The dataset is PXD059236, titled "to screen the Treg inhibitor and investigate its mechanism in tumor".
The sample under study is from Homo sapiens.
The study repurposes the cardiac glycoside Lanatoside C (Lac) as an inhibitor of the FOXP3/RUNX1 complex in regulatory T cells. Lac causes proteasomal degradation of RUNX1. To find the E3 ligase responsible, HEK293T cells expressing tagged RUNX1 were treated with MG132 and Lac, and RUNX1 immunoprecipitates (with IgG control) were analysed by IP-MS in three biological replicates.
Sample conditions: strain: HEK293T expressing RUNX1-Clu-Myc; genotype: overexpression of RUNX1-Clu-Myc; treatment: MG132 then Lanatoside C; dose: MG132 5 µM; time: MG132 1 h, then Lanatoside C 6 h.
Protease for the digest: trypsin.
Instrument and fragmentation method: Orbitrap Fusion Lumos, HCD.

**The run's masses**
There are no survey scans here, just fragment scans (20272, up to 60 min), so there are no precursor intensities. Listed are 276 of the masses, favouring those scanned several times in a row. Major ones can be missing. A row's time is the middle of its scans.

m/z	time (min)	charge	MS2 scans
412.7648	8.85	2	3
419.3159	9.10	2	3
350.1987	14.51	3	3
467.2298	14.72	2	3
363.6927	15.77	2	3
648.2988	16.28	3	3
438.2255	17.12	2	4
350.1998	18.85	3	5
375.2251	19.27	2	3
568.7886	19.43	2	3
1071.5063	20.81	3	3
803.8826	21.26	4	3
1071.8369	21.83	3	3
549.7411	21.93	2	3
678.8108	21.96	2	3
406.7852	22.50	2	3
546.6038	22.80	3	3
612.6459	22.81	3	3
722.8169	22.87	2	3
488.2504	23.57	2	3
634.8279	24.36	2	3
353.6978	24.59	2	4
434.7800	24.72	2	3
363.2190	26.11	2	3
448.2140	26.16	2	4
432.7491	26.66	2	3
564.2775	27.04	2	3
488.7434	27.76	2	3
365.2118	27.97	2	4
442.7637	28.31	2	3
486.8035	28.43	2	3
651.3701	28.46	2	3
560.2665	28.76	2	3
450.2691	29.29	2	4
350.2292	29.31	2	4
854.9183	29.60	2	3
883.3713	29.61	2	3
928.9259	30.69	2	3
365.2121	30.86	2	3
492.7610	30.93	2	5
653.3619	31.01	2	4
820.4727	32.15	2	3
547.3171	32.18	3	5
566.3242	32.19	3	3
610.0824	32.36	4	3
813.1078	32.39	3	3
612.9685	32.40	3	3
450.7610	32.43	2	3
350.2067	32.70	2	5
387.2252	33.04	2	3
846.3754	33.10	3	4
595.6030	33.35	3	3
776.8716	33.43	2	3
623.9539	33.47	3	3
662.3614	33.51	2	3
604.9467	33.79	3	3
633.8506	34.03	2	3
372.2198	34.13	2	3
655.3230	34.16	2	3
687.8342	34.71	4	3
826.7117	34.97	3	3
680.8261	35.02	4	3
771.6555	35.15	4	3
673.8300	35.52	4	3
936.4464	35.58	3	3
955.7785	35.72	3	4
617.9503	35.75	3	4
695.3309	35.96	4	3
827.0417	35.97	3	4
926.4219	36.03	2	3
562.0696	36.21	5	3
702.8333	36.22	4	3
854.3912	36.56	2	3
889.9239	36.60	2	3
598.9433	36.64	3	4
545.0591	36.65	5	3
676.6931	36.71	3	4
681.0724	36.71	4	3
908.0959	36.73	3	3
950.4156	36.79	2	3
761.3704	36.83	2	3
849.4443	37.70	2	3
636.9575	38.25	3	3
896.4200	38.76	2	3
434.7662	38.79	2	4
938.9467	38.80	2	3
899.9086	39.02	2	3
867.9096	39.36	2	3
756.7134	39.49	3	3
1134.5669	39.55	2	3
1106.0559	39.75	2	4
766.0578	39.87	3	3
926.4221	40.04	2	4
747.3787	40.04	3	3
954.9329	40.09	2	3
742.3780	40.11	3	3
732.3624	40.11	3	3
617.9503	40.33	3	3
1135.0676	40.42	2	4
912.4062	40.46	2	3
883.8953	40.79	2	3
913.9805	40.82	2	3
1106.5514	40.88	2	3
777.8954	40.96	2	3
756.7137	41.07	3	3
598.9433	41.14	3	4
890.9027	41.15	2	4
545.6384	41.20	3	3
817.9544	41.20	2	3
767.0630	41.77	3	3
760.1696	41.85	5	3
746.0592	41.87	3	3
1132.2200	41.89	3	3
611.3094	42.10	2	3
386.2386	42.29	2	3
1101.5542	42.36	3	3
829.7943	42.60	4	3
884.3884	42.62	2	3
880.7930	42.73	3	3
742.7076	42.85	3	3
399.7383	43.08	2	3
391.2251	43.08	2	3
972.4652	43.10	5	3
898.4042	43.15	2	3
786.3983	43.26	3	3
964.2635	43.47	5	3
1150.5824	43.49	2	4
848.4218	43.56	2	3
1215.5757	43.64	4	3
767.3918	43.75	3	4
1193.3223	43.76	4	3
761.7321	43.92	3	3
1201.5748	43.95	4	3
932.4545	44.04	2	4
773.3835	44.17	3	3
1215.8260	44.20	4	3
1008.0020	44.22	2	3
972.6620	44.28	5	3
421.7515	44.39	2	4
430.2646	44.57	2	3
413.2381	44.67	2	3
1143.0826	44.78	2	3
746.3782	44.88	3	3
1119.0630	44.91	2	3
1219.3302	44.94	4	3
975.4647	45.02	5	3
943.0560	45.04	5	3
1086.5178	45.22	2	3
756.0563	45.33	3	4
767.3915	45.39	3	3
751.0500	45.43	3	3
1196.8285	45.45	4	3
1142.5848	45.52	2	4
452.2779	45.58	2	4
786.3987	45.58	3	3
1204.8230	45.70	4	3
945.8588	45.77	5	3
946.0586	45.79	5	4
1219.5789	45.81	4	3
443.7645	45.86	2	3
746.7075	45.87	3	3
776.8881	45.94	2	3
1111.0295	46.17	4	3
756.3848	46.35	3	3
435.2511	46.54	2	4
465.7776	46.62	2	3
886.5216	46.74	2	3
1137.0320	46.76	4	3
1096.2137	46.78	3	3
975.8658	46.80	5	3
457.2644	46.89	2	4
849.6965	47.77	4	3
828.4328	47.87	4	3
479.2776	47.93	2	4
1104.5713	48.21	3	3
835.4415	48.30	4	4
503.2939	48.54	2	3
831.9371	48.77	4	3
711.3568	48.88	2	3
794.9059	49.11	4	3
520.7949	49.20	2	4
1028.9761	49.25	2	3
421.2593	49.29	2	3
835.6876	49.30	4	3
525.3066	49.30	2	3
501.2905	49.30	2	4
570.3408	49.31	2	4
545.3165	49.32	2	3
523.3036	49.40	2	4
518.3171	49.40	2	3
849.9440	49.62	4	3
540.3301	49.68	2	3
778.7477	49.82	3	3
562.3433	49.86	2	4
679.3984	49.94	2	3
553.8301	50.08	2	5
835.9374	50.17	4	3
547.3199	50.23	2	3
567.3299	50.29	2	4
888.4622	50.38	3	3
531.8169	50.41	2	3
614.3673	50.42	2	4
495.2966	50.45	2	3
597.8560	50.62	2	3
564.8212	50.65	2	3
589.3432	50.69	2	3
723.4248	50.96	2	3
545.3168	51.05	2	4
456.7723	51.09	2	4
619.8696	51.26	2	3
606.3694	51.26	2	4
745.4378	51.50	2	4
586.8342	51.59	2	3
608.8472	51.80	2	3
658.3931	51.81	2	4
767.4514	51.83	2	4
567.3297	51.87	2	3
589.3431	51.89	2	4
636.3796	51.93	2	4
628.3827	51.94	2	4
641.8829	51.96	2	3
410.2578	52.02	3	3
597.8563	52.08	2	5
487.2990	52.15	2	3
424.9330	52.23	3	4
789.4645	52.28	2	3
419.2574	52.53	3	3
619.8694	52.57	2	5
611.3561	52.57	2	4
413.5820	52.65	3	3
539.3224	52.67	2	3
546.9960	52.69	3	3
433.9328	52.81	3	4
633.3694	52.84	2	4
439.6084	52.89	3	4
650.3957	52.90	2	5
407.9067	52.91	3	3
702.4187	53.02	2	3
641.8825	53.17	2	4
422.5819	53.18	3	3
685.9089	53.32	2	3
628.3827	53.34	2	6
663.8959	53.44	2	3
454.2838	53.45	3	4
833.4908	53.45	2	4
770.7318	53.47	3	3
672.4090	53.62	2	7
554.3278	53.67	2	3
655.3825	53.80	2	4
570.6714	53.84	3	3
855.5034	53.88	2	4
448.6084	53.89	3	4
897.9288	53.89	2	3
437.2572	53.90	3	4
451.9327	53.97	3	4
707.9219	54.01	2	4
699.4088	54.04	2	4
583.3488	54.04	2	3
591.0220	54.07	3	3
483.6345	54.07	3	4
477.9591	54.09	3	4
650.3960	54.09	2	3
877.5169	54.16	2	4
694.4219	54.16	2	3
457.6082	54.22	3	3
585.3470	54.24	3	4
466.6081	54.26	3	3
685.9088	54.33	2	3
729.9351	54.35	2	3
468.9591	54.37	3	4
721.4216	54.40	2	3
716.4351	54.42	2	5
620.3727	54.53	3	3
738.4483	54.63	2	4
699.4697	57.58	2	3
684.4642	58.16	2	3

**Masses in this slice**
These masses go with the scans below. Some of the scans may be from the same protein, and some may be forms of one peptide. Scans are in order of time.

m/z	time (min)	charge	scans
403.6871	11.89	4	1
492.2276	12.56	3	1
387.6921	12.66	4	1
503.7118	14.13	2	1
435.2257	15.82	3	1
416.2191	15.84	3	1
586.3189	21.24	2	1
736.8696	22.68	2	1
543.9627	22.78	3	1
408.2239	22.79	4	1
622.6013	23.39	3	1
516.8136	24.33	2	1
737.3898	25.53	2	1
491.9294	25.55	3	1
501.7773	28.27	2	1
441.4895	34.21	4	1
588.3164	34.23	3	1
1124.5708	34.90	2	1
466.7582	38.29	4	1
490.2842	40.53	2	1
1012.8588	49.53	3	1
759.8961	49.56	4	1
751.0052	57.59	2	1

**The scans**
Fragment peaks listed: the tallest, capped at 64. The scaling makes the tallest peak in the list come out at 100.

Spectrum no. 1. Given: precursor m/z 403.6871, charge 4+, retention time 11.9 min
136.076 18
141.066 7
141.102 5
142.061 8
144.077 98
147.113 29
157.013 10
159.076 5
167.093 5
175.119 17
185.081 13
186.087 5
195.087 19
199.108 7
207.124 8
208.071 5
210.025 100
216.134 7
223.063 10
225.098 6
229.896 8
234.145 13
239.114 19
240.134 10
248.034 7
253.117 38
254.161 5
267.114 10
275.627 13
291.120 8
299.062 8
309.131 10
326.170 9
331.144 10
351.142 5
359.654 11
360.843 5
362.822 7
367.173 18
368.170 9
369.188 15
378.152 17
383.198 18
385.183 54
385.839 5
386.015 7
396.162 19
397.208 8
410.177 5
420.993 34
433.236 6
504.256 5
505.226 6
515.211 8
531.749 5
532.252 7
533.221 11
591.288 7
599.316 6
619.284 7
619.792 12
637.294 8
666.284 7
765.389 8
Peptide call: HGNSHQGEPRDYSK
Reliability: 99%
What each peak is: 147.113 is y1 +K, 234.145 is y2 +S, 397.208 is y3 +Y, 199.108 is y3++, 765.389 is y6 +PRD, 383.198 is y6++, 195.087 is b2 +HG, 309.131 is b3 +N, 396.162 is b4 +S, 533.221 is b5 +H, 267.114 is b5++, 331.144 is b6++ +Q, 359.654 is b7++ +G, 216.134 is y2-H2O, 531.749 is y9-NH3++, 291.120 is b3-H2O, 378.152 is b4-H2O, 515.211 is b5-H2O, 351.142 is b7-NH3++, 167.093 is a2, 368.170 is a4, 505.226 is a5, 369.188 is int. PRD, 410.177 is int. SHQG, 532.252 is int. PRDY, 619.284 is int. PRDYS, 136.076 is Imm-Y

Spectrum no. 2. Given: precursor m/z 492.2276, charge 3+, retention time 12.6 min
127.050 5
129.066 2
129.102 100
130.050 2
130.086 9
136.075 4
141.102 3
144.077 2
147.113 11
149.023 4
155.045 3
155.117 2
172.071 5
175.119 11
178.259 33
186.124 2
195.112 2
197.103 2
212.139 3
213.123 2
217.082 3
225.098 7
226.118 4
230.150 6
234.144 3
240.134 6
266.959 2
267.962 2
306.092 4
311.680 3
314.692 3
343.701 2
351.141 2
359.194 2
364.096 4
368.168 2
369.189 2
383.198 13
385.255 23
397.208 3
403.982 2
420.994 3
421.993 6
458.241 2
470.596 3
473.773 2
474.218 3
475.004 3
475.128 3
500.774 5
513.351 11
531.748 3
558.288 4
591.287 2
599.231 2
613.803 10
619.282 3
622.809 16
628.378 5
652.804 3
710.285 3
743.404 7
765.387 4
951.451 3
Relative to scan 1, the neutral mass is about 137.06 Da lighter. Shared peaks include scan 1's y1, y2, y3, y6 and y6++. Moved by the same mass: scan 1's b3 to 172.071 (b2 here).
Peptide call: GNSHQGEPRDYSK
Reliability: 99%
What each peak is: 147.113 is y1 +K, 234.144 is y2 +S, 397.208 is y3 +Y, 765.387 is y6 +PRD, 383.198 is y6++, 951.451 is y8 +GE, 172.071 is b2 +GN, 710.285 is b7, 129.102 is y1-H2O, 130.086 is y1-NH3, 531.748 is y9-NH3++, 155.045 is b2-NH3, 144.077 is a2, 136.075 is Imm-Y

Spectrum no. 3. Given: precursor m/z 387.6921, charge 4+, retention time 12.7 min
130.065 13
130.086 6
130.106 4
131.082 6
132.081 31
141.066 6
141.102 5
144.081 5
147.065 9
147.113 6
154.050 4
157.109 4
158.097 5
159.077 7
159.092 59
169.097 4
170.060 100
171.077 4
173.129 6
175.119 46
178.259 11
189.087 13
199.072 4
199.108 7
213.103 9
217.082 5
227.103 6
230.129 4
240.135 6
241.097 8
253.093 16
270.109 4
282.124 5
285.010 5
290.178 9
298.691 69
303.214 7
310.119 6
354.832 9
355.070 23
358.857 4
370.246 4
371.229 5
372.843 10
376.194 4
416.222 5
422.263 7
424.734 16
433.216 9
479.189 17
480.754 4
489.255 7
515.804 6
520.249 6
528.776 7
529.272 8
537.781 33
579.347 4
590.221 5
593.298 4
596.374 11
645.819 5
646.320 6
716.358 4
Peptide call: WASEPEHDHRKR
Reliability: 99%
What each peak is: 175.119 is y1 +R, 303.214 is y2 +K, 596.374 is y4 +HR, 298.691 is y4++, 424.734 is y6++ +HD, 489.255 is y7++ +E, 537.781 is y8++ +P, 358.857 is y8+++, 645.819 is y10++ +SE, 157.109 is y1-H2O, 579.347 is y4-NH3, 290.178 is y4-NH3++, 416.222 is y6-NH3++, 528.776 is y8-H2O++, 529.272 is y8-NH3++, 593.298 is y9-H2O++, 230.129 is a2, 422.263 is int. HRK, 479.189 is int. PEHD, 159.092 is Imm-W, 646.320 is y10++ isotope

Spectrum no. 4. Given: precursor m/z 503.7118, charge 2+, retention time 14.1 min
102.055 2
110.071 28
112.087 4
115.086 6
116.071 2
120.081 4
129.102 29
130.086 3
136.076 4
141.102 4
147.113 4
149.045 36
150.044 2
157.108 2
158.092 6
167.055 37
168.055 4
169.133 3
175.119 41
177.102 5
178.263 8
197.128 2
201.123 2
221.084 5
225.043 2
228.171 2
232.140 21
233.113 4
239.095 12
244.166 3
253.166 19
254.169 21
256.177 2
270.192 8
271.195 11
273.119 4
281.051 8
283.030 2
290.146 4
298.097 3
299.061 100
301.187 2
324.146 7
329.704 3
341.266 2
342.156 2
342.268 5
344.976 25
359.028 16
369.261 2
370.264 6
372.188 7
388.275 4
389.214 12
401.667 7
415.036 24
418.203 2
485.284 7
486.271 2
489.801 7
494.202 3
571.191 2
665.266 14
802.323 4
Peptide call: GFHC[Carbamidomethyl]SADGR
Reliability: 65%
Also possible: other 35%
What each peak is: 175.119 is y1 +R, 232.140 is y2 +G, 418.203 is y4 +AD, 665.266 is y6 +C[Carbamidomethyl]S, 802.323 is y7 +H, 401.667 is y7++, 342.156 is b3 +GFH, 157.108 is y1-H2O, 158.092 is y1-NH3, 324.146 is b3-H2O, 177.102 is a2, 110.071 is Imm-H, 112.087 is Imm-R-NH3, 120.081 is Imm-F

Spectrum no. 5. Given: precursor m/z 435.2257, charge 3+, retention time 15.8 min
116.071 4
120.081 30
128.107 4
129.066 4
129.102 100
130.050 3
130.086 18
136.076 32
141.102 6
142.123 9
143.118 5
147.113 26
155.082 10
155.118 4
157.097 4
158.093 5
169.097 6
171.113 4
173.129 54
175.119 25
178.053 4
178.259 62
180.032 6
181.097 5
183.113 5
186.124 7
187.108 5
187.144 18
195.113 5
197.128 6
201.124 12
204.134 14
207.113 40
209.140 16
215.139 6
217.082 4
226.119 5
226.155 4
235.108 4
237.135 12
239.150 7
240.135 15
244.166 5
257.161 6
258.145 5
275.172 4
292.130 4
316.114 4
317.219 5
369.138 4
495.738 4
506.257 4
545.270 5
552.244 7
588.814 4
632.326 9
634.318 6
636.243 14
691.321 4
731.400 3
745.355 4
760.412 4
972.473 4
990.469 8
Peptide call: ITVDDKH[Carbamidomethyl]YQK
Reliability: 60%
Also possible: ITVDDK[Carbamidomethyl]HYQK 15%; other 25%
What each peak is under the best match: 147.113 is y1 +K, 275.172 is y2 +Q, 760.412 is y5 +KH[Carbamidomethyl]Y, 990.469 is y7 +DD, 495.738 is y7++, 545.270 is y8++ +V, 215.139 is b2 +IT, 129.102 is y1-H2O, 130.086 is y1-NH3, 257.161 is y2-H2O, 258.145 is y2-NH3, 197.128 is b2-H2O, 187.144 is a2, 136.076 is Imm-Y

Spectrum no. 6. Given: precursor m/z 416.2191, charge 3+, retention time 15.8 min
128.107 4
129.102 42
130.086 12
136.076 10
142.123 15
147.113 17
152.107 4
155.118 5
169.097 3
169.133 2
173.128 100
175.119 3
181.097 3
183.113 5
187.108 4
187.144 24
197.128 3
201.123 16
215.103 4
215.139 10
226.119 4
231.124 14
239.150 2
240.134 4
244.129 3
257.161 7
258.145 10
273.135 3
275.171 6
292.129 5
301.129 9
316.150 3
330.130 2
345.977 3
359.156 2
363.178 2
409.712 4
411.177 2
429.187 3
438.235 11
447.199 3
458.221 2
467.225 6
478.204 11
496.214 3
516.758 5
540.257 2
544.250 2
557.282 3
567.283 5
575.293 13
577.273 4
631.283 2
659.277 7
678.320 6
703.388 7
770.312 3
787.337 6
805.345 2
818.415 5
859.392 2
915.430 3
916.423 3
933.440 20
Peptide call: ITVDDKHYQK
Reliability: 99%
What each peak is: 147.113 is y1 +K, 275.171 is y2 +Q, 438.235 is y3 +Y, 575.293 is y4 +H, 703.388 is y5 +K, 818.415 is y6 +D, 409.712 is y6++, 933.440 is y7 +D, 467.225 is y7++, 516.758 is y8++ +V, 567.283 is y9++ +T, 215.139 is b2 +IT, 129.102 is y1-H2O, 130.086 is y1-NH3, 257.161 is y2-H2O, 258.145 is y2-NH3, 557.282 is y4-H2O, 915.430 is y7-H2O, 916.423 is y7-NH3, 458.221 is y7-H2O++, 197.128 is b2-H2O, 187.144 is a2, 316.150 is int. TVD, 330.130 is int. VDD, 359.156 is int. DDK, 429.187 is int. HYQ, 496.214 is int. DDKH, 544.250 is int. DKHY, 136.076 is Imm-Y

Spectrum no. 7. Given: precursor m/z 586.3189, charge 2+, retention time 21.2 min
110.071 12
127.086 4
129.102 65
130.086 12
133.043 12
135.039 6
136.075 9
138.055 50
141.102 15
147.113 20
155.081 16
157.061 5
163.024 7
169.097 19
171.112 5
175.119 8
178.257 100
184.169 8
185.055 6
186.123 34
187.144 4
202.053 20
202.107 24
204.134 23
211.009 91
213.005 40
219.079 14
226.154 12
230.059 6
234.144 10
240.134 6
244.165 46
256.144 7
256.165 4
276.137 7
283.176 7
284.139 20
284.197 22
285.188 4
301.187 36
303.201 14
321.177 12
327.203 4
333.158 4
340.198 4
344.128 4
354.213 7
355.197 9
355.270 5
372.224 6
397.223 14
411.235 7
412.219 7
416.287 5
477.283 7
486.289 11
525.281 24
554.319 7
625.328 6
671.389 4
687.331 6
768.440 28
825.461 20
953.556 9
Peptide call: AM[Oxidation]K[Carbamidomethyl]PWIQPK
Reliability: 75%
Also possible: other 25%
What each peak is: 147.113 is y1 +K, 244.165 is y2 +P, 372.224 is y3 +Q, 671.389 is y5 +WI, 768.440 is y6 +P, 953.556 is y7 +K[Carbamidomethyl], 477.283 is y7++, 219.079 is b2 +AM[Oxidation], 687.331 is b5 +K[Carbamidomethyl]PW, 129.102 is y1-H2O, 130.086 is y1-NH3, 226.154 is y2-H2O, 354.213 is y3-H2O, 355.197 is y3-NH3, 155.081 is b2-CH4SO, 340.198 is b3-CH4SO, 554.319 is parent-CH4SO++

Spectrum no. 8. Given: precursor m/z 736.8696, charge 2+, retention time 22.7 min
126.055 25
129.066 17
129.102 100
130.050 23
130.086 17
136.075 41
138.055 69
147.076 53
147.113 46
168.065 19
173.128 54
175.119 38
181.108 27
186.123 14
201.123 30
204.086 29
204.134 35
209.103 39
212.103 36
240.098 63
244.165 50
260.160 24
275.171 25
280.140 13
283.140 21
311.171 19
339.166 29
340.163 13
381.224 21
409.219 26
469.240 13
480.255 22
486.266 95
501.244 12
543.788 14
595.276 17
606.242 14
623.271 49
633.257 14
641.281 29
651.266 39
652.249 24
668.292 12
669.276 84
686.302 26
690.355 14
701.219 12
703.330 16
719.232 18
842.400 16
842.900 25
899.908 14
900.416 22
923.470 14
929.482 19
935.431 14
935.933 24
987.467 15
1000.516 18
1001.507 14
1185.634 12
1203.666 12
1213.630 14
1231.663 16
Peptide call: TVAHAGM[Oxidation]VGFPNAGK
Reliability: 99%
What each peak is: 147.113 is y1 +K, 204.134 is y2 +G, 275.171 is y3 +A, 486.266 is y5 +PN, 690.355 is y7 +GF, 201.123 is b2 +TV, 409.219 is b4 +AH, 480.255 is b5 +A, 987.467 is b10, 129.102 is y1-H2O, 130.086 is y1-NH3, 186.123 is y2-H2O, 469.240 is y5-NH3, 929.482 is y10-CH4SO, 1000.516 is y11-CH4SO, 923.470 is b10-CH4SO, 173.128 is a2, 244.165 is a3, 381.224 is a4, 280.140 is int. AHA, 283.140 is int. PNA, 340.163 is int. PNAG

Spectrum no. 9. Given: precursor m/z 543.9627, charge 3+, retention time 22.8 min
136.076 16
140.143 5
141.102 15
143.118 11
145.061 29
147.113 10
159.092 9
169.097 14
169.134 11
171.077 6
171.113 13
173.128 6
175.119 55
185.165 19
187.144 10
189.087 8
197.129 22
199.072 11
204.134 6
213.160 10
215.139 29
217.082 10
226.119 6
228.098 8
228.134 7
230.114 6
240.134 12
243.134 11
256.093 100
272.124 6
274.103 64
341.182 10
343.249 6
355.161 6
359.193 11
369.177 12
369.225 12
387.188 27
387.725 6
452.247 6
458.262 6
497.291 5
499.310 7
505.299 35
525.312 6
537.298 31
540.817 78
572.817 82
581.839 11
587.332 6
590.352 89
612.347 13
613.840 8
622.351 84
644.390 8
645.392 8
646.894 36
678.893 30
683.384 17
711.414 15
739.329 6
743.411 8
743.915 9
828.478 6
Peptide call: GSEIVAGLEKM[Oxidation]PARR
Reliability: 99%
What each peak is: 175.119 is y1 +R, 499.310 is y4 +PAR, 387.725 is y6++ +KM[Oxidation], 452.247 is y7++ +E, 537.298 is y9++ +GL, 572.817 is y10++ +A, 622.351 is y11++ +V, 678.893 is y12++ +I, 743.411 is y13++ +E, 145.061 is b2 +GS, 274.103 is b3 +E, 387.188 is b4 +I, 505.299 is y9-CH4SO++, 540.817 is y10-CH4SO++, 590.352 is y11-CH4SO++, 613.840 is y11-NH3++, 646.894 is y12-CH4SO++, 711.414 is y13-CH4SO++, 256.093 is b3-H2O, 369.177 is b4-H2O, 359.193 is a4, 141.102 is int. PA-CO, 143.118 is int. VA-CO, 169.097 is int. PA, 171.113 is int. VA, 185.165 is int. IV-CO, 189.087 is int. SE-CO, 199.072 is int. SE-H2O, 213.160 is int. IV, 215.139 is int. EI-CO, 217.082 is int. SE, 228.134 is int. VAG, 243.134 is int. EI, 743.915 is y13++ isotope

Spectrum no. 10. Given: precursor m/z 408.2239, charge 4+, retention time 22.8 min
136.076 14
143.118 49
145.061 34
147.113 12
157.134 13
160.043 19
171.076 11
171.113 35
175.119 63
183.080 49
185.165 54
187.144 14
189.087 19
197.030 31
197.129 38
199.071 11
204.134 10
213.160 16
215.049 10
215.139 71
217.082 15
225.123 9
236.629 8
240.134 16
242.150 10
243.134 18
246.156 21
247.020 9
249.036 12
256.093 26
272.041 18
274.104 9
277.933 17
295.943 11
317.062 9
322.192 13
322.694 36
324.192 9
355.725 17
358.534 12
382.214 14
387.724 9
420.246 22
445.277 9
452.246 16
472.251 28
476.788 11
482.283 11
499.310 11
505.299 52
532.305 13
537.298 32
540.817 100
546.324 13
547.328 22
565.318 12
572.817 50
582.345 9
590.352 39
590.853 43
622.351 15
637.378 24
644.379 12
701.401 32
Same neutral mass as scan 9, in a different charge state and at about the same time. Shared peaks include scan 9's b3, y1, y4, y6++, y7++, y9++, y10++ and y11++.
Peptide call: GSEIVAGLEKM[Oxidation]PARR
Reliability: 99%
What each peak is: 175.119 is y1 +R, 499.310 is y4 +PAR, 387.724 is y6++ +KM[Oxidation], 452.246 is y7++ +E, 537.298 is y9++ +GL, 358.534 is y9+++, 572.817 is y10++ +A, 382.214 is y10+++, 622.351 is y11++ +V, 145.061 is b2 +GS, 274.104 is b3 +E, 482.283 is y4-NH3, 582.345 is y5-CH4SO, 355.725 is y6-CH4SO++, 420.246 is y7-CH4SO++, 505.299 is y9-CH4SO++, 540.817 is y10-CH4SO++, 590.352 is y11-CH4SO++, 256.093 is b3-H2O, 242.150 is int. AGL, 590.853 is y11-CH4SO++ isotope

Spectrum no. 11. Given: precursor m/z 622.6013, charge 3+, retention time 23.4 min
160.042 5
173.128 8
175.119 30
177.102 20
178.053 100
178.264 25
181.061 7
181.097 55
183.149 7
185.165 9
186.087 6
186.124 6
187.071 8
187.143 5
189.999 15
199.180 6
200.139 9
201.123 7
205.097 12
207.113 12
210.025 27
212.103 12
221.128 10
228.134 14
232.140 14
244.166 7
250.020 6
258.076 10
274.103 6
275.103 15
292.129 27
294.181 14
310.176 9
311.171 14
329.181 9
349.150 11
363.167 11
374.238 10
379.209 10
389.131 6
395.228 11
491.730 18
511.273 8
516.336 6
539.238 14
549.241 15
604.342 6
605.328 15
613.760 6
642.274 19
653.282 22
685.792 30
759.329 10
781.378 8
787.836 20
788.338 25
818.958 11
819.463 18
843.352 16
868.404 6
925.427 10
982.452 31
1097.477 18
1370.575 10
Peptide call: YQGFSGEDGGSKNC[Carbamidomethyl]FGR
Reliability: 99%
What each peak is: 175.119 is y1 +R, 232.140 is y2 +G, 379.209 is y3 +F, 539.238 is y4 +C[Carbamidomethyl], 653.282 is y5 +N, 781.378 is y6 +K, 868.404 is y7 +S, 925.427 is y8 +G, 982.452 is y9 +G, 491.730 is y9++, 1097.477 is y10 +D, 549.241 is y10++, 613.760 is y11++ +E, 642.274 is y12++ +G, 1370.575 is y13 +S, 685.792 is y13++, 759.329 is y14++ +F, 787.836 is y15++ +G, 292.129 is b2 +YQ, 349.150 is b3 +G, 843.352 is y16-NH3++, 275.103 is b2-NH3, 274.103 is int. SGE, 389.131 is int. SGED, 788.338 is y15++ isotope

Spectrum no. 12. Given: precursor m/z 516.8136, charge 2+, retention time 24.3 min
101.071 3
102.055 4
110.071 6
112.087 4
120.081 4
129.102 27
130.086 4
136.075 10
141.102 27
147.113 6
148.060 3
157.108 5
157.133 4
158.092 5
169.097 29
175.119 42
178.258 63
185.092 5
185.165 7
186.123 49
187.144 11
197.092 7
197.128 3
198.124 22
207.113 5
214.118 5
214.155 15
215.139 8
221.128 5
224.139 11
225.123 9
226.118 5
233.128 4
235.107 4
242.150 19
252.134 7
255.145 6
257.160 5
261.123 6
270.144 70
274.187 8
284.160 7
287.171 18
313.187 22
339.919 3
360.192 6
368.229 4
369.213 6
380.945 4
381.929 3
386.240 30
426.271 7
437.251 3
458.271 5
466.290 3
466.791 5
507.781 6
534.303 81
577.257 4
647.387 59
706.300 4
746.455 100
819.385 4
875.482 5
Peptide call: TK[Carbamidomethyl]VIPYVR
Reliability: 90%
What each peak is: 175.119 is y1 +R, 274.187 is y2 +V, 437.251 is y3 +Y, 534.303 is y4 +P, 647.387 is y5 +I, 746.455 is y6 +V, 466.290 is y7++ +K[Carbamidomethyl], 287.171 is b2 +TK[Carbamidomethyl], 386.240 is b3 +V, 157.108 is y1-H2O, 158.092 is y1-NH3, 257.160 is y2-NH3, 270.144 is b2-NH3, 368.229 is b3-H2O, 369.213 is b3-NH3, 233.128 is int. PY-CO, 261.123 is int. PY, 360.192 is int. PYV, 112.087 is Imm-R-NH3, 136.075 is Imm-Y

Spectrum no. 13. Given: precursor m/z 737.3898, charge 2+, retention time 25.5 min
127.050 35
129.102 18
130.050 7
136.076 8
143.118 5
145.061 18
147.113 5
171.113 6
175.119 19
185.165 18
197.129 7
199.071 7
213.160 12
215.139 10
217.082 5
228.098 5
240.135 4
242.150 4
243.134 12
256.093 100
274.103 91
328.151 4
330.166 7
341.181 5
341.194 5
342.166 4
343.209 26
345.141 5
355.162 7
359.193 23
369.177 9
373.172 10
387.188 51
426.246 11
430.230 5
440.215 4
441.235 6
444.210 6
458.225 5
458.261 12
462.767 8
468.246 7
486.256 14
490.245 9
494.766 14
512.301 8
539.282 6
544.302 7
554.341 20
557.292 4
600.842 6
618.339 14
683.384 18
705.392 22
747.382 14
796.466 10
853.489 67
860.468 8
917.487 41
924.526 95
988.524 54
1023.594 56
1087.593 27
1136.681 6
Compared with scan 9, this peptide measures about 156.10 Da lighter. The peaks in common include scan 9's b2, b3, b4 and y1. Moved by the same mass, divided by the ion's charge: scan 9's y4 to 343.209 (y3 here), y10++ to 494.766 (y9++ here), y11++ to 544.302 (y10++ here), y12++ to 600.842 (y11++ here).
Peptide call: GSEIVAGLEKM[Oxidation]PAR
Reliability: 99%
What each peak is: 175.119 is y1 +R, 343.209 is y3 +PA, 490.245 is y4 +M[Oxidation], 618.339 is y5 +K, 747.382 is y6 +E, 860.468 is y7 +L, 917.487 is y8 +G, 988.524 is y9 +A, 494.766 is y9++, 1087.593 is y10 +V, 544.302 is y10++, 600.842 is y11++ +I, 145.061 is b2 +GS, 274.103 is b3 +E, 387.188 is b4 +I, 486.256 is b5 +V, 557.292 is b6 +A, 426.246 is y4-CH4SO, 554.341 is y5-CH4SO, 683.384 is y6-CH4SO, 796.466 is y7-CH4SO, 853.489 is y8-CH4SO, 924.526 is y9-CH4SO, 462.767 is y9-CH4SO++, 1023.594 is y10-CH4SO, 512.301 is y10-CH4SO++, 1136.681 is y11-CH4SO, 127.050 is b2-H2O, 256.093 is b3-H2O, 369.177 is b4-H2O, 468.246 is b5-H2O, 539.282 is b6-H2O, 359.193 is a4, 458.261 is a5, 705.392 is parent-CH4SO++, 143.118 is int. VA-CO, 171.113 is int. VA, 185.165 is int. IV-CO, 199.071 is int. SE-H2O, 213.160 is int. IV, 215.139 is int. EI-CO, 217.082 is int. SE, 242.150 is int. AGL, 243.134 is int. EI, 330.166 is int. SEI

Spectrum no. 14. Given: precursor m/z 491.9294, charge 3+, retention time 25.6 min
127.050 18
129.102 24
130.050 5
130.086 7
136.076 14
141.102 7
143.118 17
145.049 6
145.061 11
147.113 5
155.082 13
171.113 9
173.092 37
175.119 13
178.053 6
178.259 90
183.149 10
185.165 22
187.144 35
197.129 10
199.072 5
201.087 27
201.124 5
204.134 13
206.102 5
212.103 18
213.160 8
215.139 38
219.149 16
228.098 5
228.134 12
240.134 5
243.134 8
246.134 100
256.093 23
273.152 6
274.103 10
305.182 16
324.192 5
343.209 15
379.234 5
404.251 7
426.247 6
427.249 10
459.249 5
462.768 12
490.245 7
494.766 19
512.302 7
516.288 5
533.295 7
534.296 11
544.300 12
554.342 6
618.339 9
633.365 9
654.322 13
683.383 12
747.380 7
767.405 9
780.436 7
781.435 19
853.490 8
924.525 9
The same neutral mass as scan 13, in a different charge state and at about the same time. The peaks in common include that scan's b3, y1, y3, y4, y5, y6, y9++ and y10++.
Peptide call: GSEIVAGLEKM[Oxidation]PAR
Reliability: 99%
What each peak is: 175.119 is y1 +R, 343.209 is y3 +PA, 490.245 is y4 +M[Oxidation], 618.339 is y5 +K, 747.380 is y6 +E, 459.249 is y8++ +GL, 494.766 is y9++ +A, 544.300 is y10++ +V, 145.061 is b2 +GS, 274.103 is b3 +E, 426.247 is y4-CH4SO, 554.342 is y5-CH4SO, 683.383 is y6-CH4SO, 853.490 is y8-CH4SO, 427.249 is y8-CH4SO++, 924.525 is y9-CH4SO, 462.768 is y9-CH4SO++, 512.302 is y10-CH4SO++, 127.050 is b2-H2O, 256.093 is b3-H2O

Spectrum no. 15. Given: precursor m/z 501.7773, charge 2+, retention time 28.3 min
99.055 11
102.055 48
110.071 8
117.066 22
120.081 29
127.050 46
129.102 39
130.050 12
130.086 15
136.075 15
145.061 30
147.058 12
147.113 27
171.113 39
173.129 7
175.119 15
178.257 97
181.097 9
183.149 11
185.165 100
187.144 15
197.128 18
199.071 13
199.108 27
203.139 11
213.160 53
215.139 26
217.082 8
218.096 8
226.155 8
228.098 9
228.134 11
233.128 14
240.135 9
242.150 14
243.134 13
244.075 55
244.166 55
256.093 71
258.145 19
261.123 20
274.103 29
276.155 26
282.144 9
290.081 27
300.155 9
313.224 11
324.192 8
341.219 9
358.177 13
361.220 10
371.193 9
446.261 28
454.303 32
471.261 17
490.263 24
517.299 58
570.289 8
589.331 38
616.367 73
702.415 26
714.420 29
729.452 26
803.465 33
Against scan 13, this peptide measures about 471.23 Da lighter. Shared peaks include that scan's b2 and b3. Moved by the same mass: that scan's y5 to 147.113 (y1 here), y6 to 276.155 (y2 here), y8 to 446.261 (y4 here), y9 to 517.299 (y5 here), y10 to 616.367 (y6 here).
Peptide call: GSEIVAGLEK
Reliability: 99%
What each peak is: 147.113 is y1 +K, 276.155 is y2 +E, 446.261 is y4 +GL, 517.299 is y5 +A, 616.367 is y6 +V, 729.452 is y7 +I, 145.061 is b2 +GS, 274.103 is b3 +E, 129.102 is y1-H2O, 130.086 is y1-NH3, 258.145 is y2-H2O, 127.050 is b2-H2O, 256.093 is b3-H2O, 117.066 is a2, 228.134 is int. VAG, 242.150 is int. AGL, 282.144 is int. GLE-H2O, 300.155 is int. GLE, 341.219 is int. IVAG, 371.193 is int. AGLE, 102.055 is Imm-E

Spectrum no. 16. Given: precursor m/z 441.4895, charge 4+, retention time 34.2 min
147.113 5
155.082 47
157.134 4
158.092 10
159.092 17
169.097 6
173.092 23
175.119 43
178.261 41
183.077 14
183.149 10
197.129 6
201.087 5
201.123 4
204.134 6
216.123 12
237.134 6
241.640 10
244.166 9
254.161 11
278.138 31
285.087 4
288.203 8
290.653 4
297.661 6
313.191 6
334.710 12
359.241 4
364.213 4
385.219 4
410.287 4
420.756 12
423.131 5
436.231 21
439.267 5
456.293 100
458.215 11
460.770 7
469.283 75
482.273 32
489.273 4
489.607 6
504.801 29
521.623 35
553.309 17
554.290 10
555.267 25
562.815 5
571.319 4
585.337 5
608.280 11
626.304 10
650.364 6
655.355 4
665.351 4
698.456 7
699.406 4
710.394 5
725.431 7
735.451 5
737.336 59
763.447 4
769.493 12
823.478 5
Peptide call: EAPRWDAPLRDPALR
Reliability: 99%
What each peak is: 175.119 is y1 +R, 288.203 is y2 +L, 359.241 is y3 +A, 456.293 is y4 +P, 571.319 is y5 +D, 364.213 is y6++ +R, 420.756 is y7++ +L, 469.283 is y8++ +P, 313.191 is y8+++, 504.801 is y9++ +A, 655.355 is y11++ +WD, 489.273 is y12+++ +R, 521.623 is y13+++ +P, 201.087 is b2 +EA, 158.092 is y1-NH3, 439.267 is y4-NH3, 553.309 is y5-H2O, 554.290 is y5-NH3, 710.394 is y6-NH3, 823.478 is y7-NH3, 460.770 is y8-NH3++, 183.077 is b2-H2O, 436.231 is b4-H2O, 737.336 is b6-H2O, 173.092 is a2, 169.097 is int. AP, 254.161 is int. PR, 385.219 is int. LRD, 458.215 is int. RWD, 482.273 is int. PLRD, 555.267 is int. PRWD, 626.304 is int. PRWDA, 650.364 is int. PLRDPA, 159.092 is Imm-W, 489.607 is y12+++ isotope

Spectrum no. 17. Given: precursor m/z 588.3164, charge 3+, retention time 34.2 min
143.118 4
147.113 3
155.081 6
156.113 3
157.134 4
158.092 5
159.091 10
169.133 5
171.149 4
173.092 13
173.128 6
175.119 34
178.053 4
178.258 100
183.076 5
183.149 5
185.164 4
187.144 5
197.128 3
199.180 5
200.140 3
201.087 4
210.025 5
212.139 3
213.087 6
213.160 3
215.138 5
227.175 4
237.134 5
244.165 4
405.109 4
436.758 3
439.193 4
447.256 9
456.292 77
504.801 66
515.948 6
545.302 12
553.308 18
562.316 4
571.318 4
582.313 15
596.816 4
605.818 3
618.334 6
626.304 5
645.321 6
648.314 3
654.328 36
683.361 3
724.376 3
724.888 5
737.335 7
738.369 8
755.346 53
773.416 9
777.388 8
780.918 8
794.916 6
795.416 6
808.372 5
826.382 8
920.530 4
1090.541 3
The same neutral mass as scan 16, at another charge and at about the same time. The peaks in common include that scan's b2, y1, y4, y5 and y9++.
Peptide call: EAPRWDAPLRDPALR
Reliability: 99%
What each peak is: 175.119 is y1 +R, 456.292 is y4 +PAL, 571.318 is y5 +D, 504.801 is y9++, 562.316 is y10++ +D, 545.302 is y14+++, 201.087 is b2 +EA, 755.346 is b6, 826.382 is b7 +A, 596.816 is b10++ +PLR, 654.328 is b11++ +D, 738.369 is b13++ +PA, 794.916 is b14++ +L, 158.092 is y1-NH3, 553.308 is y5-H2O, 920.530 is y8-NH3, 724.888 is y12-NH3++, 773.416 is y13-NH3++, 183.076 is b2-H2O, 737.335 is b6-H2O, 808.372 is b7-H2O, 645.321 is b11-H2O++, 173.092 is a2, 582.313 is parent-H2O+++, 213.087 is int. DP, 626.304 is int. PRWDA, 159.091 is Imm-W, 795.416 is b14++ isotope

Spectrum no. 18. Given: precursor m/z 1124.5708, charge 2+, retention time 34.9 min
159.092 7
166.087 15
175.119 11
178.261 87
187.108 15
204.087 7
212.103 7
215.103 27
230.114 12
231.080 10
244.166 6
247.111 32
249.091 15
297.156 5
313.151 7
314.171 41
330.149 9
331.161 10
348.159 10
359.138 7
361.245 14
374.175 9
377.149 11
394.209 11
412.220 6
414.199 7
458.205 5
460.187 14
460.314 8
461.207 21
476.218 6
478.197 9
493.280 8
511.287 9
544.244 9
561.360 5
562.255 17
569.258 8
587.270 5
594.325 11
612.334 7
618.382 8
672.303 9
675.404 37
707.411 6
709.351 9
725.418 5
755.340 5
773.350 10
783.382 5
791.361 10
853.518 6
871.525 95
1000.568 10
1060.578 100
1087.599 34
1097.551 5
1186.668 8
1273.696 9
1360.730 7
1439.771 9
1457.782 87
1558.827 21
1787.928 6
Peptide call: DVVM[Oxidation]TQTP[Oxidation]ASVSEPVGGTVTIK
Reliability: 55%
Also possible: other 45%
What each peak is: 361.245 is y3 +TIK, 460.314 is y4 +V, 561.360 is y5 +T, 618.382 is y6 +G, 675.404 is y7 +G, 871.525 is y9 +PV, 1000.568 is y10 +E, 1087.599 is y11 +S, 1186.668 is y12 +V, 1273.696 is y13 +S, 1457.782 is y15 +P[Oxidation]A, 1558.827 is y16 +T, 1787.928 is y18 +TQ, 215.103 is b2 +DV, 314.171 is b3 +V, 461.207 is b4 +M[Oxidation], 562.255 is b5 +T, 791.361 is b7 +QT, 853.518 is y9-H2O, 1439.771 is y15-H2O, 544.244 is b5-H2O, 672.303 is b6-H2O, 773.350 is b7-H2O, 1097.551 is b11-CH4SO, 187.108 is a2, 212.103 is int. TQ-H2O, 230.114 is int. TQ, 231.080 is int. M[Oxidation]T-H2O, 247.111 is int. VM[Oxidation], 249.091 is int. M[Oxidation]T, 313.151 is int. TQT-H2O, 330.149 is int. VM[Oxidation]T-H2O, 331.161 is int. TQT, 348.159 is int. VM[Oxidation]T, 359.138 is int. M[Oxidation]TQ-H2O, 377.149 is int. M[Oxidation]TQ, 412.220 is int. PVGGT, 414.199 is int. QTP[Oxidation]A, 476.218 is int. VM[Oxidation]TQ, 478.197 is int. M[Oxidation]TQT, 511.287 is int. PVGGTV, 587.270 is int. P[Oxidation]ASVSE

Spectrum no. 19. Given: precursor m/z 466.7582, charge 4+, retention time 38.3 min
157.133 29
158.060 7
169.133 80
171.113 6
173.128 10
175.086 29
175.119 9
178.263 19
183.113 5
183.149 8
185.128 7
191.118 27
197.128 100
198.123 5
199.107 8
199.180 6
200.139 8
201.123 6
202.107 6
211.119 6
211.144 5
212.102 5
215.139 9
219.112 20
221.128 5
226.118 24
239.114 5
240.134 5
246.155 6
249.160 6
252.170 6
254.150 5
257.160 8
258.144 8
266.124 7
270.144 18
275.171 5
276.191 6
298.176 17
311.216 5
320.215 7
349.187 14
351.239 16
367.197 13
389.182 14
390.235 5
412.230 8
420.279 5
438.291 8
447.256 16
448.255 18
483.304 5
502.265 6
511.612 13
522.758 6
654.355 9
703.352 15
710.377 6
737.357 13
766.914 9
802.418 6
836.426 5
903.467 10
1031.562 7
Peptide call: FALPQYLKTVYQHQK
Reliability: 99%
What each peak is: 275.171 is y2 +QK, 412.230 is y3 +H, 703.352 is y5 +YQ, 802.418 is y6 +V, 903.467 is y7 +T, 1031.562 is y8 +K, 654.355 is y10++ +YL, 766.914 is y12++ +PQ, 511.612 is y12+++, 219.112 is b2 +FA, 257.160 is y2-H2O, 258.144 is y2-NH3, 191.118 is a2

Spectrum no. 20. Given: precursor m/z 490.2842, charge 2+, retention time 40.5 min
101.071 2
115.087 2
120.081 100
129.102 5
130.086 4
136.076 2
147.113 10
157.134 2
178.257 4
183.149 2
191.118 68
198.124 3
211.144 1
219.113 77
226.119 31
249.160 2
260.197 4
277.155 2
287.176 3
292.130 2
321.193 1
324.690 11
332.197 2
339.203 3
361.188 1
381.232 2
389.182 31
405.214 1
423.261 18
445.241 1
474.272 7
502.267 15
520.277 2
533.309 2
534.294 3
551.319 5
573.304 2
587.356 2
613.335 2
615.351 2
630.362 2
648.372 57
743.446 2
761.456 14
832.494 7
Relative to scan 19, the neutral mass is about 884.45 Da lighter. The peaks in common include scan 19's b2. Moved by the same mass, divided by the ion's charge: scan 19's y8 to 147.113 (y1 here), y12++ to 324.690 (y5++ here).
Peptide call: FALPQYLK
Reliability: 99%
What each peak is: 147.113 is y1 +K, 260.197 is y2 +L, 423.261 is y3 +Y, 551.319 is y4 +Q, 648.372 is y5 +P, 324.690 is y5++, 761.456 is y6 +L, 381.232 is y6++, 832.494 is y7 +A, 219.113 is b2 +FA, 332.197 is b3 +L, 129.102 is y1-H2O, 130.086 is y1-NH3, 533.309 is y4-H2O, 534.294 is y4-NH3, 191.118 is a2, 183.149 is int. LP-CO, 198.124 is int. PQ-CO, 211.144 is int. LP, 226.119 is int. PQ, 249.160 is int. YL-CO, 277.155 is int. YL, 292.130 is int. QY, 339.203 is int. LPQ, 389.182 is int. PQY, 405.214 is int. QYL, 502.267 is int. LPQY, 101.071 is Imm-Q, 120.081 is Imm-F, 136.076 is Imm-Y

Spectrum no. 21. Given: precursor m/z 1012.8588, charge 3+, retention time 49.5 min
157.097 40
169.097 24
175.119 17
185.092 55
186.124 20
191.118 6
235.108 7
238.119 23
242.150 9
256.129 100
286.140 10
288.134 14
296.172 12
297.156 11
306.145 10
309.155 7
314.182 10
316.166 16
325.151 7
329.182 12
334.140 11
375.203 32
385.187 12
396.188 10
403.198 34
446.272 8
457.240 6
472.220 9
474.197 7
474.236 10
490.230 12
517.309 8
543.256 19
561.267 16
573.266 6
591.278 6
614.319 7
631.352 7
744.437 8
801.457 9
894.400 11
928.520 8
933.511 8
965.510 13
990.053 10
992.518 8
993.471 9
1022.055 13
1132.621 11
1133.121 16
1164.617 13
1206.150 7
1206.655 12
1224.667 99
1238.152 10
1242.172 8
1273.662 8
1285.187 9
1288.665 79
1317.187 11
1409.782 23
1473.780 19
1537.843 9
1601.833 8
Peptide call: unassigned

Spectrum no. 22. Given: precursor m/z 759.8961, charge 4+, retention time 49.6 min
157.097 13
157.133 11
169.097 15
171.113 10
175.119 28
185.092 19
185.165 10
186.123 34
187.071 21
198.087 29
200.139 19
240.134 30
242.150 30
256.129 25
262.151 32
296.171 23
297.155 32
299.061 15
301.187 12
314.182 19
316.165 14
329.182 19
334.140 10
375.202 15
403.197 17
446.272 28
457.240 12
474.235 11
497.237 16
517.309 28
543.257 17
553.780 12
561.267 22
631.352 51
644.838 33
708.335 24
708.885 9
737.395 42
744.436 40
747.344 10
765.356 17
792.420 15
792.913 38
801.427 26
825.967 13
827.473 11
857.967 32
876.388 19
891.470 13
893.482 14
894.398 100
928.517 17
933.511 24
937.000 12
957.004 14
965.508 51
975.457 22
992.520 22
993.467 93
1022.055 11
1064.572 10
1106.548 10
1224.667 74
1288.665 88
Peptide call: VAKGQPLC[Carbamidomethyl]VLSAMKMETVVTSPM[Oxidation]EGTVR isolated at M+1
Reliability: 50%
Also possible: other 50%
What each peak is: 175.119 is y1 +R, 708.335 is y6, 403.197 is y7++ +P, 993.467 is y9 +TS, 497.237 is y9++, 171.113 is b2 +VA, 1224.667 is b12, 975.457 is y9-H2O

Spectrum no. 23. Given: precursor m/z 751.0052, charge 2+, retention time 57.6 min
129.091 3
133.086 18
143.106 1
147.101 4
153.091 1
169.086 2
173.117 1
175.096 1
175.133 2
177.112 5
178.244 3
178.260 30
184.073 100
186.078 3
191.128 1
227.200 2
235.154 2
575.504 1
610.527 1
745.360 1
Peptide call: no reliable match

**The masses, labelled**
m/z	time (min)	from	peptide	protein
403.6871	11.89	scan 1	HGNSHQGEPRDYSK	KRT10 (or a close relative), a contaminant
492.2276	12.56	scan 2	GNSHQGEPRDYSK	KRT10 (or a close relative), a contaminant
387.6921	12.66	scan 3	WASEPEHDHRKR	CYC1
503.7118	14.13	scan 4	GFHC[Carbamidomethyl]SADGR (uncertain)	GRN, if the peptide is right
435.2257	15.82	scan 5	ITVDDKH[Carbamidomethyl]YQK (uncertain)	CSN1S2 of Bos taurus, a contaminant, if the peptide is right
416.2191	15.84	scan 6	ITVDDKHYQK	CSN1S2 of Bos taurus, a contaminant
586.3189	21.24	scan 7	AM[Oxidation]K[Carbamidomethyl]PWIQPK (uncertain)	CSN1S2 of Bos taurus, a contaminant, if the peptide is right
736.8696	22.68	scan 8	TVAHAGM[Oxidation]VGFPNAGK	MTG2
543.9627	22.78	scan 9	GSEIVAGLEKM[Oxidation]PARR	GRN
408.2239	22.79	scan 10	GSEIVAGLEKM[Oxidation]PARR	GRN
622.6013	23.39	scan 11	YQGFSGEDGGSKNC[Carbamidomethyl]FGR	MTG2
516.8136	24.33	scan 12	TK[Carbamidomethyl]VIPYVR	CSN1S2 of Bos taurus, a contaminant
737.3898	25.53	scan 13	GSEIVAGLEKM[Oxidation]PAR	GRN
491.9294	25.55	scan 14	GSEIVAGLEKM[Oxidation]PAR	GRN
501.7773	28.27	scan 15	GSEIVAGLEK	GRN
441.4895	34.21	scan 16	EAPRWDAPLRDPALR	GRN
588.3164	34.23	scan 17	EAPRWDAPLRDPALR	GRN
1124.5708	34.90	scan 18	DVVM[Oxidation]TQTP[Oxidation]ASVSEPVGGTVTIK (uncertain)	-
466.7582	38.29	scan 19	FALPQYLKTVYQHQK	CSN1S2 of Bos taurus, a contaminant
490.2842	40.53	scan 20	FALPQYLK	CSN1S2 of Bos taurus, a contaminant
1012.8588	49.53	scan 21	unlabelled	-
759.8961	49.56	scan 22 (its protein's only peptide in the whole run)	VAKGQPLC[Carbamidomethyl]VLSAMKMETVVTSPM[Oxidation]EGTVR isolated at M+1 (uncertain)	PC, if the peptide is right (rests on one peptide)
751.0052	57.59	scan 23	unlabelled	-

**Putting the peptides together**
- Scans 1 and 2: 2 peptides of Keratin, type I cytoskeletal 10 (KRT10, P13645), a common contaminant. These scans cover residues 185-198 of its 584 residues.
- Scans 6, 12, 19 and 20: 4 peptides of Alpha-S2-casein (CSN1S2, P02663, Bos taurus), a common contaminant. These scans cover residues 86-95, 189-203 and 213-220 of its 222 residues. Scans 5 and 7 may belong here too.
- Scans 8 and 11: 2 peptides of Mitochondrial ribosome-associated GTPase 2 (MTG2, Q9H4K7). These scans cover residues 132-148 and 223-237 of its 406 residues.
- Scans 9, 10, 13, 14, 15, 16 and 17: 4 peptides of Progranulin (GRN, P28799). These scans cover residues 419-433 and 576-590 of its 593 residues. Scan 4 may belong here too.